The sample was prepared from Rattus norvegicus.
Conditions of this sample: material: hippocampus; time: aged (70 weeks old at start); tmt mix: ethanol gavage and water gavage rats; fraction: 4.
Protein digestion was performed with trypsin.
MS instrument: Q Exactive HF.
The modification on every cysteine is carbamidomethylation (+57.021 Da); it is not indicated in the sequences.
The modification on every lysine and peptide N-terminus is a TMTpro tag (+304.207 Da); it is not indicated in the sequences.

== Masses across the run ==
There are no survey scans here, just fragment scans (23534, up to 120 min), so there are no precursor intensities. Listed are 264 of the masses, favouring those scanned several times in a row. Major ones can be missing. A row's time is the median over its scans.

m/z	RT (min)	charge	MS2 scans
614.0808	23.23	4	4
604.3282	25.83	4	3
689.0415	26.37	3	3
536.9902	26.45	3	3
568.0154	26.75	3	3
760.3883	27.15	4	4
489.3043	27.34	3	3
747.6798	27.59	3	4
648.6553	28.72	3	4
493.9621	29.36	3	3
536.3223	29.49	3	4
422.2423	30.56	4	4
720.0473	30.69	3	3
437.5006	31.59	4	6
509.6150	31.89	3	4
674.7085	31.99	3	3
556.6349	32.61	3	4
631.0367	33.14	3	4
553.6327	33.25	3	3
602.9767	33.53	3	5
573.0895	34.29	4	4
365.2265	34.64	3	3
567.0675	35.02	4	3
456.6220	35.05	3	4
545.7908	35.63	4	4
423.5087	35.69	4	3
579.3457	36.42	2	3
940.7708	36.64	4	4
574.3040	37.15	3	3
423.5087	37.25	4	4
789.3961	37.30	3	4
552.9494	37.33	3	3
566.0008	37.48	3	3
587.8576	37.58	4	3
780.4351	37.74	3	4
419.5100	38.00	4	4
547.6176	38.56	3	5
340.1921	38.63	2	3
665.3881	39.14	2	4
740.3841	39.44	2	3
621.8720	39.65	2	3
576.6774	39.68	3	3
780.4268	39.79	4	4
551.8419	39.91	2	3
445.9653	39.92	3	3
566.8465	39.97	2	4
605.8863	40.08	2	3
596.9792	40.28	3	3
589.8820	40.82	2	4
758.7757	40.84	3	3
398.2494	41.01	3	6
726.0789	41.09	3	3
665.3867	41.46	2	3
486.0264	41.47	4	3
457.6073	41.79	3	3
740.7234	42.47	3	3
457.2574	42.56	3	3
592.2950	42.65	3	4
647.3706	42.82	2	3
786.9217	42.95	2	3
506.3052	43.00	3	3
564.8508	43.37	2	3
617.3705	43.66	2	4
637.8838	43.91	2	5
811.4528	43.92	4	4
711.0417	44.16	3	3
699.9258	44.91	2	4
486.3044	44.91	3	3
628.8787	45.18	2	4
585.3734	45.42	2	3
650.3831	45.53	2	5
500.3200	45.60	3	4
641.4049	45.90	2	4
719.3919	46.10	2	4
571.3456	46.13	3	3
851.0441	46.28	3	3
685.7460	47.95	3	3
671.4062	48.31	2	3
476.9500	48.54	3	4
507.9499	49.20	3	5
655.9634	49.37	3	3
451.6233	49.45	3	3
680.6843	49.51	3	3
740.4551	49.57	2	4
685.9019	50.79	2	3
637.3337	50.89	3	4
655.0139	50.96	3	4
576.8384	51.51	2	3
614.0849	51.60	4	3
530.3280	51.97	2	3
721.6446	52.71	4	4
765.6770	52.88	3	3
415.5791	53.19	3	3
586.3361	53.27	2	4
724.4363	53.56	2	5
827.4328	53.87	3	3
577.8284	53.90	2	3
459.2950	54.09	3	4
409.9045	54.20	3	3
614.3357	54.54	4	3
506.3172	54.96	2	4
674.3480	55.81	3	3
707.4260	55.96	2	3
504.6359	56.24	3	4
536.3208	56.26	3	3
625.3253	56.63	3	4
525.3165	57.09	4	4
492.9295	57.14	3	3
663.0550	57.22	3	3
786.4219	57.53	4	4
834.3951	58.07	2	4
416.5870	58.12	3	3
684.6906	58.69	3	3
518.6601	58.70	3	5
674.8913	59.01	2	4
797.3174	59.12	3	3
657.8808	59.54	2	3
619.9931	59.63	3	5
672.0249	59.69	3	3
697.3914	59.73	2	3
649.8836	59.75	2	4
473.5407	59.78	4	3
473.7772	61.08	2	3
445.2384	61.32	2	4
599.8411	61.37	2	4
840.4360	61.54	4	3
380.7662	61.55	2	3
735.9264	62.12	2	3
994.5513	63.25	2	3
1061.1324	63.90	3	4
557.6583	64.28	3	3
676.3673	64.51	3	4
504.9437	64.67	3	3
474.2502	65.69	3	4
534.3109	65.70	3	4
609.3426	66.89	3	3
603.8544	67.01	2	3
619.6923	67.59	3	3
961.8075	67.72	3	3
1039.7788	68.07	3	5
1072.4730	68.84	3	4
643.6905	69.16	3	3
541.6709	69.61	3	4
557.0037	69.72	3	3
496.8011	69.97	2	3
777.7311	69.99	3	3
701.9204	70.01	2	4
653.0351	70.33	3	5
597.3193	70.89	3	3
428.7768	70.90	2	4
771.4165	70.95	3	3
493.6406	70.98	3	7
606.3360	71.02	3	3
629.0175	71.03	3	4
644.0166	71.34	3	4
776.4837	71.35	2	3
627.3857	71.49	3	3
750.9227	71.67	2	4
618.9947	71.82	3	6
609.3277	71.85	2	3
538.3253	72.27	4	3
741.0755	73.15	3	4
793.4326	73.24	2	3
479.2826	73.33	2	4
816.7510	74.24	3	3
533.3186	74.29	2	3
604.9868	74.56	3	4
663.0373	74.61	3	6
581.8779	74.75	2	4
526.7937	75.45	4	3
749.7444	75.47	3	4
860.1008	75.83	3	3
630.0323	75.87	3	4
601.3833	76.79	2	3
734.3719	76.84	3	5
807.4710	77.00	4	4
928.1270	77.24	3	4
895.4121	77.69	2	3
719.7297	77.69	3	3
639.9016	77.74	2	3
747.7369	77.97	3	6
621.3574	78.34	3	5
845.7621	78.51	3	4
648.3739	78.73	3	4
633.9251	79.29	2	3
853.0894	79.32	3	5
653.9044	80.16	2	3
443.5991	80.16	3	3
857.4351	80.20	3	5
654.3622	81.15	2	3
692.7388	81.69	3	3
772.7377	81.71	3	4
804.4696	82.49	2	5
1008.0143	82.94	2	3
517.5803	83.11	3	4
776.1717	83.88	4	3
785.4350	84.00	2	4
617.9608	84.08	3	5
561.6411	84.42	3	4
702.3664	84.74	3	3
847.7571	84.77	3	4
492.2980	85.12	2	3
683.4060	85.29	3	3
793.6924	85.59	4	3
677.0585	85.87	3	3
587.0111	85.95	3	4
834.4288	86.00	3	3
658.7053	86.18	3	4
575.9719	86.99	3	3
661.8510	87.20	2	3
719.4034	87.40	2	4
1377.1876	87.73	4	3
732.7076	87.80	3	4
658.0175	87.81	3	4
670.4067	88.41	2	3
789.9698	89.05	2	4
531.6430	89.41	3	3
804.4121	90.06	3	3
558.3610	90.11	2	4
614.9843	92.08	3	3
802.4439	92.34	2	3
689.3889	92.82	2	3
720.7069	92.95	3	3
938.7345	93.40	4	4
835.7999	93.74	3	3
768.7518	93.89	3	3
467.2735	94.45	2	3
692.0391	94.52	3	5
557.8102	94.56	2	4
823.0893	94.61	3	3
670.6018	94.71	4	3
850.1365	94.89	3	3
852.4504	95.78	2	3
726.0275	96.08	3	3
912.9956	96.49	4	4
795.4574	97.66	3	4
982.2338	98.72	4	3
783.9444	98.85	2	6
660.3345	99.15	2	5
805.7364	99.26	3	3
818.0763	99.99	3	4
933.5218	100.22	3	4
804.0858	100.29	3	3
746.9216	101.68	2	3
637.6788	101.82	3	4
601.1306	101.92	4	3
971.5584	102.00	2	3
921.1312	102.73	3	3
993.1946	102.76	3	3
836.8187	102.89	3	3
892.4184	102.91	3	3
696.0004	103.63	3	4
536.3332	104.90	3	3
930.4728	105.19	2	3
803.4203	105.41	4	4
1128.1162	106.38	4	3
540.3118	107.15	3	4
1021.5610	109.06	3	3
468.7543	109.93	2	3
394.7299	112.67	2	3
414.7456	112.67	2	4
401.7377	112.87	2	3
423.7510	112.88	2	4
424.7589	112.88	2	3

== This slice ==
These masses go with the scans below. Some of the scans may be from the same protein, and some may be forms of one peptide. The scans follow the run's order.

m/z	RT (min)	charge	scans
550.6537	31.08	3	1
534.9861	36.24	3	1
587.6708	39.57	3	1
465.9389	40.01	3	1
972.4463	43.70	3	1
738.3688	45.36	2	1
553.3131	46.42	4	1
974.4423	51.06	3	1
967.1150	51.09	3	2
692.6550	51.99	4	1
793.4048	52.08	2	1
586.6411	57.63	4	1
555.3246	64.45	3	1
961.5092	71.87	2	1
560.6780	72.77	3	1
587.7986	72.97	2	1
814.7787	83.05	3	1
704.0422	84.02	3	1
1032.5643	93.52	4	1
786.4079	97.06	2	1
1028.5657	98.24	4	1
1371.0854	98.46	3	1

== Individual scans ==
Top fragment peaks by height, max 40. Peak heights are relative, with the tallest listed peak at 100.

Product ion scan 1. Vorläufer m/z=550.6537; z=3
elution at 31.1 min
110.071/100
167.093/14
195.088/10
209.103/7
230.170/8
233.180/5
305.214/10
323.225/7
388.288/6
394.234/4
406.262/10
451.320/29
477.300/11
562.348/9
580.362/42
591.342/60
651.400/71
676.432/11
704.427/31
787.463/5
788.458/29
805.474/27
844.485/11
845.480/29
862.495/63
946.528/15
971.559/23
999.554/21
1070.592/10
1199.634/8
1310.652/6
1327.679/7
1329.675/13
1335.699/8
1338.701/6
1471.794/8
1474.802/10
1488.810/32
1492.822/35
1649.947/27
What each peak is:
451.320: y1 +K
580.362: y2 +E
651.400: y3 +A
788.458: y4 +H
845.480: y5 +G
946.528: y6 +T
406.262: b1 +T
477.300: b2 +A
591.342: b3 +N
704.427: b4 +L
805.474: b5 +T
862.495: b6 +G
999.554: b7 +H
1070.592: b8 +A
1199.634: b9 +E
562.348: y2-H2O
787.463: b5-H2O
844.485: b6-H2O
676.432: a4
971.559: a7
1649.947: precursor
167.093: int(GH-CO)
195.088: int(GH)
209.103: int(HA)
110.071: immonium H
305.214: cleaved tag
Interpretation: TANLTGHAEK (very high)

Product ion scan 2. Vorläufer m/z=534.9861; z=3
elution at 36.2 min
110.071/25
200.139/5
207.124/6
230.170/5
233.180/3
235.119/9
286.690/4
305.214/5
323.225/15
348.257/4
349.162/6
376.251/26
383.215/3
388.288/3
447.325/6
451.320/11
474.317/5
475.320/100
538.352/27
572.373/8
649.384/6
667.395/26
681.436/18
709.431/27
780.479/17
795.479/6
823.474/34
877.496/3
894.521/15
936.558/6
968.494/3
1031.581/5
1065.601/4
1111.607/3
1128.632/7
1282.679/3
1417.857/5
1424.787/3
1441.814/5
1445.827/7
What each peak is:
451.320: y1 +K
538.352: y2 +S
667.395: y3 +E
780.479: y4 +L
894.521: y5 +N
1031.581: y6 +H
1128.632: y7 +P
376.251: b1 +A
475.320: b2 +V
572.373: b3 +P
709.431: b4 +H
823.474: b5 +N
936.558: b6 +L
1065.601: b7 +E
649.384: y3-H2O
877.496: y5-NH3
1111.607: y7-NH3
348.257: a1
447.325: a2
681.436: a4
795.479: a5
207.124: int(PH-CO)
235.119: int(PH)
349.162: int(PHN)
110.071: immonium H
305.214: cleaved tag
Interpretation: AVPHNLESK (very high)

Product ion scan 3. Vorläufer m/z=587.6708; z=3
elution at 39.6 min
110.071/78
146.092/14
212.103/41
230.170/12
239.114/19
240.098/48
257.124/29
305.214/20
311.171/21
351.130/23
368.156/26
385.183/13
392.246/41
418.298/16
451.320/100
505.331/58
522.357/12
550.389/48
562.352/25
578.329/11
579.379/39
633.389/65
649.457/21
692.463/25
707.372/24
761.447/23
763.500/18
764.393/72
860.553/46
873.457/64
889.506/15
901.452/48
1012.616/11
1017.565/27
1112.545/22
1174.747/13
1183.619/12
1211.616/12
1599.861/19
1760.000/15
What each peak is:
451.320: y1 +K
550.389: y2 +V
649.457: y3 +V
763.500: y4 +N
860.553: y5 +P
418.298: b1 +L
578.329: b2 +C
707.372: b3 +E
764.393: b4 +G
901.452: b5 +H
1112.545: b7 +PN
1211.616: b8 +V
873.457: a5
1183.619: a8
212.103: int(PN)
311.171: int(PNV)
110.071: immonium H
305.214: cleaved tag
Interpretation: LCEGHPNVVK (very high)

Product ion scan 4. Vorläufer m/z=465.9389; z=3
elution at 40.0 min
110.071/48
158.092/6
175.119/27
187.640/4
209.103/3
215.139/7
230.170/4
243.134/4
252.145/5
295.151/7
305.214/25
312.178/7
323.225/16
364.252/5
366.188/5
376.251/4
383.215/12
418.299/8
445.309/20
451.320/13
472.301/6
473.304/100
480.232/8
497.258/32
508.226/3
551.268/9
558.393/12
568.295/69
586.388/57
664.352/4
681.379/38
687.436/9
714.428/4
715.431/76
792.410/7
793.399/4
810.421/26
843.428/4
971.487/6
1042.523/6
What each peak is:
175.119: y1 +R
312.178: y2 +H
383.215: y3 +A
497.258: y4 +N
568.295: y5 +A
681.379: y6 +I
810.421: y7 +E
473.304: b2 +PA
586.388: b3 +L
715.431: b4 +E
158.092: y1-NH3
295.151: y2-NH3
366.188: y3-NH3
480.232: y4-NH3
551.268: y5-NH3
664.352: y6-NH3
792.410: y7-H2O
793.399: y7-NH3
445.309: a2
558.393: a3
687.436: a4
209.103: int(AH)
215.139: int(LE-CO)
243.134: int(LE)
110.071: immonium H
305.214: cleaved tag
Interpretation: PALEIANAHR (very high)

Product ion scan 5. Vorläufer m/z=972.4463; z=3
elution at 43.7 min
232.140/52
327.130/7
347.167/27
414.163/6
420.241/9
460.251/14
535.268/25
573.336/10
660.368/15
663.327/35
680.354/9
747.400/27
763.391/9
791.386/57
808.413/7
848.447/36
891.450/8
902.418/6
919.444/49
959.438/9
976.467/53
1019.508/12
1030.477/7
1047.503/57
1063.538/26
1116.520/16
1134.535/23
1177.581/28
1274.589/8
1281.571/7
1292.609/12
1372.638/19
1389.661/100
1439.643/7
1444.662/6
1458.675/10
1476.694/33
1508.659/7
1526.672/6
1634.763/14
What each peak is:
232.140: y2 +GR
347.167: y3 +D
460.251: y4 +I
573.336: y5 +L
660.368: y6 +S
747.400: y7 +S
848.447: y8 +T
1063.538: y10 +SQ
1177.581: y11 +N
1292.609: y12 +D
1389.661: y13 +P
1476.694: y14 +S
1634.763: y16 +GT
420.241: b1 +D
535.268: b2 +D
663.327: b3 +Q
791.386: b4 +Q
919.444: b5 +Q
976.467: b6 +G
1047.503: b7 +A
1134.535: b8 +S
1281.571: b9 +M[Oxidation]
1439.643: b11 +GT
1526.672: b12 +S
1274.589: y12-H2O
1372.638: y13-NH3
1458.675: y14-H2O
902.418: b5-NH3
959.438: b6-NH3
1030.477: b7-NH3
1116.520: b8-H2O
1508.659: b12-H2O
763.391: a4
891.450: a5
1019.508: a7
327.130: int(PDN)
414.163: int(SPDN)
Interpretation: DDQQQGASM[Oxidation]GTSPDNSQTSSLIDGR (very high)

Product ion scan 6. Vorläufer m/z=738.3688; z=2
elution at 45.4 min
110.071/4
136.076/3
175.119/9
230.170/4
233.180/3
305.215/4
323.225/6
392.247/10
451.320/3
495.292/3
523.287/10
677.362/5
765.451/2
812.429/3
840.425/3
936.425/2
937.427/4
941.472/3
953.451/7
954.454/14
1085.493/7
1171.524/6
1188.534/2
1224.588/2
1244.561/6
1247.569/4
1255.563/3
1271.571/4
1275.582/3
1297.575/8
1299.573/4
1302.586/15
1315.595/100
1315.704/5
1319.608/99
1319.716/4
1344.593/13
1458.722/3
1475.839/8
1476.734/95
What each peak is:
175.119: y1 +R
953.451: y8
392.247: b1 +S
523.287: b2 +M
677.362: b4 +PG
840.425: b5 +Y
941.472: b6 +T
1188.534: b8 +CS
936.425: y8-NH3
495.292: a2
812.429: a5
136.076: immonium Y
305.215: cleaved tag
Interpretation: SMPGYTCSIR (high)

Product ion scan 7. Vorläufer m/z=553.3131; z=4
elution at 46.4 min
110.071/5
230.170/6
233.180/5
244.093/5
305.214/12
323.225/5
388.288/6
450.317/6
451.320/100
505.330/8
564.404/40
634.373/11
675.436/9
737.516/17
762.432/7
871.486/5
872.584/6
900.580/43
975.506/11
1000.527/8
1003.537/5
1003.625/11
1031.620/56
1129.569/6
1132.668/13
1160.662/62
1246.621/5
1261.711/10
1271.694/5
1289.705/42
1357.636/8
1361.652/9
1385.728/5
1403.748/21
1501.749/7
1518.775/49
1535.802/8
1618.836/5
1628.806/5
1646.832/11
What each peak is:
451.320: y1 +K
564.404: y2 +L
737.516: b1 +K
900.580: b2 +Y
1031.620: b3 +M
1160.662: b4 +E
1289.705: b5 +E
1403.748: b6 +N
1518.775: b7 +D
1646.832: b8 +Q
675.436: y3-NH3
1271.694: b5-H2O
1385.728: b6-H2O
1501.749: b7-NH3
872.584: a2
1003.625: a3
1132.668: a4
1261.711: a5
1618.836: a8
244.093: int(EN)
305.214: cleaved tag
Interpretation: KYMEENDQLK (very high)

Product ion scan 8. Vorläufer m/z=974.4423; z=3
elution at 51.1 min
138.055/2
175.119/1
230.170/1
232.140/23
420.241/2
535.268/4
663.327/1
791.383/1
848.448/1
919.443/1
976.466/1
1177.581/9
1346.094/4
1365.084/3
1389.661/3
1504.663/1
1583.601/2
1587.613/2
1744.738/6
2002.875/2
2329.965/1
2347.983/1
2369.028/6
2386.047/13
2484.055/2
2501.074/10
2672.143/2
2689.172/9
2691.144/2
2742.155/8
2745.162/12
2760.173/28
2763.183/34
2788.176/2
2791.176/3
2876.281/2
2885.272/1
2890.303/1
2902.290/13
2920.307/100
What each peak is:
175.119: y1 +R
232.140: y2 +G
848.448: y8
1177.581: y11 +NSQ
2002.875: y20
420.241: b1 +D
535.268: b2 +D
663.327: b3 +Q
791.383: b4 +Q
919.443: b5 +Q
976.466: b6 +G
1744.738: b14
2369.028: y23-H2O
2484.055: y24-H2O
Interpretation: DDQQQGASMGTSPDNSQTSSLIDGR, carrying a sodium ion in place of a proton (+21.982 Da) at an undetermined site (low)

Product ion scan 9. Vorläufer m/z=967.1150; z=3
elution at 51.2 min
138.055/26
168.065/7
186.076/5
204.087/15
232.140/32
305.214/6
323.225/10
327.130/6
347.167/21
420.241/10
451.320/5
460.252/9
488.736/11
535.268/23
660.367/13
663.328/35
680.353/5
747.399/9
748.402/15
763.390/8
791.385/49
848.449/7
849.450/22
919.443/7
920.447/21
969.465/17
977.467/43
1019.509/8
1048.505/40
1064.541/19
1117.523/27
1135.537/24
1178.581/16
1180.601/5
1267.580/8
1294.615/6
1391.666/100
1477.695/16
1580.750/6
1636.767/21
Compared with scan 5, this peptide measures about 15.99 Da lighter. Shared peaks include scan 5's b4, b5, y2, y3, y4, y6, y7 and y8.
What each peak is:
232.140: y2 +GR
347.167: y3 +D
460.252: y4 +I
660.367: y6 +SL
747.399: y7 +S
848.449: y8 +T
420.241: b1 +D
535.268: b2 +D
663.328: b3 +Q
791.385: b4 +Q
919.443: b5 +Q
763.390: a4
327.130: int(PDN)
305.214: cleaved tag
Interpretation: DDQQQGASMGTSPDNSQTSSLIDGR (high)

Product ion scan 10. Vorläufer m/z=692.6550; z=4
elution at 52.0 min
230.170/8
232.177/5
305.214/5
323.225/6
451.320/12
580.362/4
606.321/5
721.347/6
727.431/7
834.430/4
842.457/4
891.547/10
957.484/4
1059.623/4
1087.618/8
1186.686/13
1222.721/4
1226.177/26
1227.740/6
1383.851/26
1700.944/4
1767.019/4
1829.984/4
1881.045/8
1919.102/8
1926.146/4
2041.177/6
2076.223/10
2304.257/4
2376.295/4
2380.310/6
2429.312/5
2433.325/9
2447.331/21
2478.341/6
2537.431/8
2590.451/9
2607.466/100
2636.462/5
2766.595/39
What each peak is:
451.320: y1 +K
580.362: y2 +E
727.431: y3 +F
842.457: y4 +D
957.484: y5 +D
1926.146: b9
2041.177: b10 +D
305.214: cleaved tag
Interpretation: QKVGELKDDDFEK (high)

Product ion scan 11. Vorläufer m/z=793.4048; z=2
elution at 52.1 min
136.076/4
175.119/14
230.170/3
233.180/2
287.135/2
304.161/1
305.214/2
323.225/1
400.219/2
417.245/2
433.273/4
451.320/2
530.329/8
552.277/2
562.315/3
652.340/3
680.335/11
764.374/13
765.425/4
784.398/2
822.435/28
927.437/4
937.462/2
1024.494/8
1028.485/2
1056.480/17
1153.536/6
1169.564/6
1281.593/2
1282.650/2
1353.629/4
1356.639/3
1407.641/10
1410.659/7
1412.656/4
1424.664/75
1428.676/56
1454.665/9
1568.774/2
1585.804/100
What each peak is:
175.119: y1 +R
304.161: y2 +E
417.245: y3 +L
530.329: y4 +I
822.435: y6 +YE
937.462: y7 +D
1024.494: y8 +S
1153.536: y9 +E
433.273: b1 +Q
562.315: b2 +E
764.374: b4 +SD
927.437: b5 +Y
1056.480: b6 +E
1169.564: b7 +I
1282.650: b8 +L
287.135: y2-NH3
400.219: y3-NH3
1028.485: a6
784.398: precursor-H2O^2
1585.804: precursor
136.076: immonium Y
305.214: cleaved tag
Interpretation: QESDYEILER (very high)

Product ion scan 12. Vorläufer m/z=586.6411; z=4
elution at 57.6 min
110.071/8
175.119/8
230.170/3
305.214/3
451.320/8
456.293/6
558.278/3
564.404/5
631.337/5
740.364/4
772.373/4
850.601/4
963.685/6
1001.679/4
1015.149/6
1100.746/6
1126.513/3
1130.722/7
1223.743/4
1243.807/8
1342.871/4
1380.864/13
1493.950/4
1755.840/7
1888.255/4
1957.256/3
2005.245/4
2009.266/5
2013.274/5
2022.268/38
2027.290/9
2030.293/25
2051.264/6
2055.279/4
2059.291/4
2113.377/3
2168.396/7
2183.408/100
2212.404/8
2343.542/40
What each peak is:
175.119: y1 +R
456.293: y4 +PAI
1001.679: y6 +IK
1130.722: y7 +E
1243.807: y8 +L
1380.864: y9 +H
1493.950: y10 +I
850.601: b2 +KL
963.685: b3 +I
1100.746: b4 +H
1342.871: b6 +LE
1888.255: b8 +IK
2343.542: precursor
110.071: immonium H
305.214: cleaved tag
Interpretation: KLIHLEIKPAIR (very high)

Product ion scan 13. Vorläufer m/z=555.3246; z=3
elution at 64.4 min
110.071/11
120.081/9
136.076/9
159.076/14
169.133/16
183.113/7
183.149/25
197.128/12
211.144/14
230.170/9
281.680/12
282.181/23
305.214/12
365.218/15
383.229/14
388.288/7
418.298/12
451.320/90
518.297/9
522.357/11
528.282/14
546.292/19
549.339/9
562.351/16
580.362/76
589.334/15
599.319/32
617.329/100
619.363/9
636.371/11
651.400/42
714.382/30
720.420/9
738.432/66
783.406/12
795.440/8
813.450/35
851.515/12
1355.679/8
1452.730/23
What each peak is: nothing assigned
Interpretation: no confident match

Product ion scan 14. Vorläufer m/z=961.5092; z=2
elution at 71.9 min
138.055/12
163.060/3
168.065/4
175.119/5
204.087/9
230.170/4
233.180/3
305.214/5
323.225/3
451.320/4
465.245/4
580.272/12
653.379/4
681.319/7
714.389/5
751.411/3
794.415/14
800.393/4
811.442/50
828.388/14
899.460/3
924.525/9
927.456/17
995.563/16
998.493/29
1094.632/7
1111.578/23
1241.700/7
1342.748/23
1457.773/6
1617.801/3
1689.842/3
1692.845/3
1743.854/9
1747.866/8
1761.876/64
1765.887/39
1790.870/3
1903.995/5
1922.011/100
What each peak is:
175.119: y1 +R
714.389: y7
811.442: y8 +P
924.525: y9 +L
995.563: y10 +A
1094.632: y11 +V
1241.700: y12 +F
1342.748: y13 +T
1457.773: y14 +D
465.245: b1 +C
580.272: b2 +D
681.319: b3 +T
828.388: b4 +F
927.456: b5 +V
998.493: b6 +A
1111.578: b7 +L
794.415: y8-NH3
800.393: a4
899.460: a5
1922.011: precursor
305.214: cleaved tag
Interpretation: CDTFVALPPATVGNR (very high)

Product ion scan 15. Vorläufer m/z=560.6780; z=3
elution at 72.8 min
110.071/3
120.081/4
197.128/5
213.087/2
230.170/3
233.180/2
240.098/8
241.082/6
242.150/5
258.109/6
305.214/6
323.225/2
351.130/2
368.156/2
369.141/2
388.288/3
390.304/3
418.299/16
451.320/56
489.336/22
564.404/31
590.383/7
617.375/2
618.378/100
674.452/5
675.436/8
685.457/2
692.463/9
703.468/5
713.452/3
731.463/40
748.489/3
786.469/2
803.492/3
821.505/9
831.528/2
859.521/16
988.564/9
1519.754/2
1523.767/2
What each peak is:
451.320: y1 +K
564.404: y2 +L
692.463: y3 +Q
821.505: y4 +E
418.299: b1 +L
489.336: b2 +A
618.378: b3 +E
731.463: b4 +L
859.521: b5 +Q
988.564: b6 +E
674.452: y3-H2O
675.436: y3-NH3
803.492: y4-H2O
713.452: b4-H2O
390.304: a1
590.383: a3
703.468: a4
831.528: a5
240.098: int(QE-H2O)
242.150: int(LQ)
258.109: int(QE)
305.214: cleaved tag
Interpretation: LAELQEQLK (very high)

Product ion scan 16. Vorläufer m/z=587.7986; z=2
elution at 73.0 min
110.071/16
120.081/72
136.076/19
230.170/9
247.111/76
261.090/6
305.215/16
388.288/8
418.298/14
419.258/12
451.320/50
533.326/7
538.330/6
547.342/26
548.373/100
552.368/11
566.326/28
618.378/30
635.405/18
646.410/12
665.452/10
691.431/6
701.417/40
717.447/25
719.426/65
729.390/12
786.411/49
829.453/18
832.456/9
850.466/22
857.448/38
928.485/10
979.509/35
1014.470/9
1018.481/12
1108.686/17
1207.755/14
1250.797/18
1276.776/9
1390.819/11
What each peak is:
247.111: y2 +PM
419.258: b1 +N
566.326: b2 +F
729.390: b3 +Y
786.411: b4 +G
857.448: b5 +A
928.485: b6 +A
538.330: a2
829.453: a5
120.081: immonium F
136.076: immonium Y
305.215: cleaved tag
Interpretation: NFYGAAPM (very high)

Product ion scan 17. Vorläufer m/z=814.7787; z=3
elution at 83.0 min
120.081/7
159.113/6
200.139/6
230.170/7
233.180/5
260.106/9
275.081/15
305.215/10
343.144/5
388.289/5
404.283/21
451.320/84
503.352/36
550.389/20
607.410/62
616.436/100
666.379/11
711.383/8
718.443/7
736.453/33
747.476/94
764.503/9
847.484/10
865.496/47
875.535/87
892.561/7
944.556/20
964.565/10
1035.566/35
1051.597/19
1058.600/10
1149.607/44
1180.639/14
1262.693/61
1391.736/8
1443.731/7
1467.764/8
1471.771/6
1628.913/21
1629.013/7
What each peak is:
451.320: y1 +K
550.389: y2 +V
607.410: y3 +G
736.453: y4 +E
865.496: y5 +E
964.565: y6 +V
1051.597: y7 +S
1180.639: y8 +E
404.283: b1 +V
503.352: b2 +V
616.436: b3 +L
747.476: b4 +M
875.535: b5 +Q
1035.566: b6 +C
1149.607: b7 +N
1262.693: b8 +I
1391.736: b9 +E
718.443: y4-H2O
847.484: y5-H2O
260.106: int(MQ)
275.081: int(CN)
305.215: cleaved tag
Interpretation: VVLMQCNIESVEEGVK (very high)

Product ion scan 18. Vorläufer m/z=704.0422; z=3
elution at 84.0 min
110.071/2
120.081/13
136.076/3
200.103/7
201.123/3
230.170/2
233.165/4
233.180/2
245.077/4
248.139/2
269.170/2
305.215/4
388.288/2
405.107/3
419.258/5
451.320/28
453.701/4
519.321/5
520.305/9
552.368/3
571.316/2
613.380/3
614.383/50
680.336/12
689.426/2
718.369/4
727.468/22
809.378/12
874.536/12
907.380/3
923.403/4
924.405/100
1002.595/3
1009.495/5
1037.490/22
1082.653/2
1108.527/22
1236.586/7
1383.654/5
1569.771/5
What each peak is:
451.320: y1 +K
614.383: y2 +Y
727.468: y3 +L
874.536: y4 +F
1002.595: y5 +Q
419.258: b1 +N
520.305: b2 +T
680.336: b3 +C
809.378: b4 +E
924.405: b5 +D
1037.490: b6 +I
1108.527: b7 +A
1236.586: b8 +Q
1383.654: b9 +F
907.380: b5-NH3
1009.495: a6
200.103: int(AQ)
245.077: int(ED)
405.107: int(CED)
120.081: immonium F
136.076: immonium Y
305.215: cleaved tag
Interpretation: NTCEDIAQFLYK (very high)

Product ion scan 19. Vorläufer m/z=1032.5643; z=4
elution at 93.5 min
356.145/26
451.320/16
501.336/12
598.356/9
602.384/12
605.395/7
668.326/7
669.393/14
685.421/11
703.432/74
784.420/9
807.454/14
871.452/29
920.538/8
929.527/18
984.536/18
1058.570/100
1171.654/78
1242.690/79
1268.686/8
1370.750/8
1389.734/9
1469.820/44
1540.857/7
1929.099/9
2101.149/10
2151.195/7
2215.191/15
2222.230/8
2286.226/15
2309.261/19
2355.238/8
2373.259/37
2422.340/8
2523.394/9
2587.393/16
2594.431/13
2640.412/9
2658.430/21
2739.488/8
What each peak is:
451.320: y1 +K
598.356: y2 +M[Oxidation]
669.393: y3 +A
784.420: y4 +D
871.452: y5 +S
984.536: y6 +I
1268.686: y9 +GNI
1929.099: y12 +KDI
2101.149: y14 +GD
2215.191: y15 +N
2286.226: y16 +A
2373.259: y17 +S
2587.393: y19 +TI
2658.430: y20 +A
501.336: b2 +PV
602.384: b3 +T
703.432: b4 +T
929.527: b6 +PE
1058.570: b7 +E
1171.654: b8 +I
1242.690: b9 +A
1370.750: b10 +Q
1469.820: b11 +V
1540.857: b12 +A
605.395: y3-CH4SO
807.454: y5-CH4SO
920.538: y6-CH4SO
2151.195: y15-CH4SO
2222.230: y16-CH4SO
2309.261: y17-CH4SO
2355.238: y17-H2O
2422.340: y18-CH4SO
2523.394: y19-CH4SO
2594.431: y20-CH4SO
2640.412: y20-H2O
2739.488: y21-H2O
685.421: b4-H2O
356.145: int(PEE)
668.326: int(PEEIAQ)
Interpretation: PVTTPEEIAQVATISANGDKDIGNIISDAM[Oxidation]K (very high)

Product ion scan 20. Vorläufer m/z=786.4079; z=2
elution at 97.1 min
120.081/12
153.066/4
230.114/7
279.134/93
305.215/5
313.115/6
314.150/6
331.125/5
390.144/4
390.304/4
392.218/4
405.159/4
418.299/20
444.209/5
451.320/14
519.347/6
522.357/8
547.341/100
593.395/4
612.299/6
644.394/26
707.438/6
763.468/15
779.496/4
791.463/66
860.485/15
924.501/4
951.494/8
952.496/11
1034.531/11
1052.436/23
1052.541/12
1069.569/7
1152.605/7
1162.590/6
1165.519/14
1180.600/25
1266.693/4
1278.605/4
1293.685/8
What each peak is:
279.134: y2 +PY
392.218: y3 +L
418.299: b1 +L
547.341: b2 +E
644.394: b3 +P
791.463: b4 +F
951.494: b5 +C
1052.541: b6 +T
1180.600: b7 +Q
1293.685: b8 +L
1034.531: b6-H2O
1162.590: b7-H2O
390.304: a1
519.347: a2
763.468: a4
1152.605: a7
230.114: int(TQ)
390.144: int(CTQ)
405.159: int(PFC)
120.081: immonium F
305.215: cleaved tag
Interpretation: LEPFCTQLPY (very high)

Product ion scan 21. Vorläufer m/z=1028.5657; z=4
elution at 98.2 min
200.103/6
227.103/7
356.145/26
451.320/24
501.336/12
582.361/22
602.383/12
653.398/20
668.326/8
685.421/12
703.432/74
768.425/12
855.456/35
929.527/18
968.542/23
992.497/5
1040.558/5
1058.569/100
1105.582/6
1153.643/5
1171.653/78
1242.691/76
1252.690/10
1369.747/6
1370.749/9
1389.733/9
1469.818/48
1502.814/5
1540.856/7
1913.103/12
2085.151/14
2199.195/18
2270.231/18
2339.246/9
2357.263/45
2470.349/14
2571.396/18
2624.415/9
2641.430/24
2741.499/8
Relative to scan 19, the neutral mass is about 15.99 Da lighter. The peaks in common include that scan's b6, b7, b8, b9, b10, b11, b12 and y1. Moved by the same mass: that scan's y2 to 582.361, y3 to 653.398, y4 to 768.425, y5 to 855.456, y6 to 968.542.
What each peak is:
451.320: y1 +K
582.361: y2 +M
653.398: y3 +A
768.425: y4 +D
855.456: y5 +S
968.542: y6 +I
1252.690: y9 +GNI
1913.103: y12 +KDI
2085.151: y14 +GD
2199.195: y15 +N
2270.231: y16 +A
2357.263: y17 +S
2470.349: y18 +I
2571.396: y19 +T
2741.499: y21 +VA
501.336: b2 +PV
602.383: b3 +T
703.432: b4 +T
929.527: b6 +PE
1058.569: b7 +E
1171.653: b8 +I
1242.691: b9 +A
1370.749: b10 +Q
1469.818: b11 +V
1540.856: b12 +A
2339.246: y17-H2O
2624.415: y20-H2O
685.421: b4-H2O
1040.558: b7-H2O
1153.643: b8-H2O
200.103: int(AQ)
227.103: int(PE)
356.145: int(PEE)
668.326: int(PEEIAQ)
Interpretation: PVTTPEEIAQVATISANGDKDIGNIISDAMK (very high)

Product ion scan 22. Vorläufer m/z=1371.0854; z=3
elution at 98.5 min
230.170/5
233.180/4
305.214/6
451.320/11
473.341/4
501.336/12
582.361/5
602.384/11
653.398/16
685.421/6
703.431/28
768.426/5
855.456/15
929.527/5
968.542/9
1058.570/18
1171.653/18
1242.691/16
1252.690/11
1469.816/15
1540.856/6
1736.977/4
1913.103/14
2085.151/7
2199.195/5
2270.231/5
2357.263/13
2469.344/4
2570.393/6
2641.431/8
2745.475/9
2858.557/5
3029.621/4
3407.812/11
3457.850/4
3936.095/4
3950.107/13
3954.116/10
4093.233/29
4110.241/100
Same neutral mass as scan 21, at another charge and at about the same time. The peaks in common include that scan's y5, y6, y9, y12, y14, y15, y16 and y17.
What each peak is:
451.320: y1 +K
582.361: y2 +M
653.398: y3 +A
768.426: y4 +D
855.456: y5 +S
968.542: y6 +I
1252.690: y9 +GNI
1913.103: y12 +KDI
2085.151: y14 +GD
2199.195: y15 +N
2270.231: y16 +A
2357.263: y17 +S
501.336: b2 +PV
602.384: b3 +T
703.431: b4 +T
929.527: b6 +PE
1058.570: b7 +E
1171.653: b8 +I
1242.691: b9 +A
1469.816: b11 +QV
1540.856: b12 +A
685.421: b4-H2O
1736.977: b14-H2O
473.341: a2
305.214: cleaved tag
Interpretation: PVTTPEEIAQVATISANGDKDIGNIISDAMK (very high)

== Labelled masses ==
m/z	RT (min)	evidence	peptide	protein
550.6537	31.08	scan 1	TANLTGHAEK	Rps6ka5
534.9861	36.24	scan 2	AVPHNLESK	Csde1
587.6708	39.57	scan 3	LCEGHPNVVK	Rps6ka5
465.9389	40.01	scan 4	PALEIANAHR	Hspd1
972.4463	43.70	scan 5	DDQQQGASM[Oxidation]GTSPDNSQTSSLIDGR	Acsbg1
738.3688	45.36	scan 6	SMPGYTCSIR	Twf1
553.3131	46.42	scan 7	KYMEENDQLK	Bcap31
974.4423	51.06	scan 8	DDQQQGASMGTSPDNSQTSSLIDGR + a sodium ion in place of a proton (+21.982 Da) (site open) (only a guess)	Acsbg1, if the peptide is right
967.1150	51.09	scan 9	DDQQQGASMGTSPDNSQTSSLIDGR	Acsbg1
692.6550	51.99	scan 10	QKVGELKDDDFEK	Map2k1
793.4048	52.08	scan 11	QESDYEILER	Iars1
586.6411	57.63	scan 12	KLIHLEIKPAIR	Map2k1
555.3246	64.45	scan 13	unknown	-
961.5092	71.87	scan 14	CDTFVALPPATVGNR	Scrn3
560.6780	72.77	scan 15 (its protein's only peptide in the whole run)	LAELQEQLK	Brd4 (rests on one peptide)
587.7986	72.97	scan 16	NFYGAAPM	Acsbg1
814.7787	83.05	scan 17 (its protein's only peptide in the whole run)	VVLMQCNIESVEEGVK	Nrbp1 (rests on one peptide)
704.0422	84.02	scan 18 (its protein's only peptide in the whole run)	NTCEDIAQFLYK	Cyth1 (rests on one peptide)
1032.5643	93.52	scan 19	PVTTPEEIAQVATISANGDKDIGNIISDAM[Oxidation]K	Hspd1
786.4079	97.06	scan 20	LEPFCTQLPY	Acsbg1
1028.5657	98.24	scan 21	PVTTPEEIAQVATISANGDKDIGNIISDAMK	Hspd1
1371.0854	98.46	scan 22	PVTTPEEIAQVATISANGDKDIGNIISDAMK	Hspd1

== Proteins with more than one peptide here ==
- Scans 1 and 3: 2 peptides of Ribosomal protein S6 kinase (Rps6ka5, D3ZY17). These scans cover residues 33-42 and 502-511 of its 827 residues.
- Scans 4, 19, 21 and 22: 2 peptides of 60 kDa heat shock protein, mitochondrial (Hspd1, P63039). These scans cover residues 161-191 and 259-268 of its 573 residues.
- Scans 5, 9, 16 and 20: 3 peptides of Long-chain-fatty-acid--CoA ligase ACSBG1 (Acsbg1, Q924N5). These scans cover residues 23-47, 91-100 and 445-452 of its 721 residues. Scan 8 may belong here too.
- Scans 10 and 12: 2 peptides of Dual specificity mitogen-activated protein kinase kinase 1 (Map2k1, Q01986). These scans cover residues 58-70 and 97-108 of its 393 residues.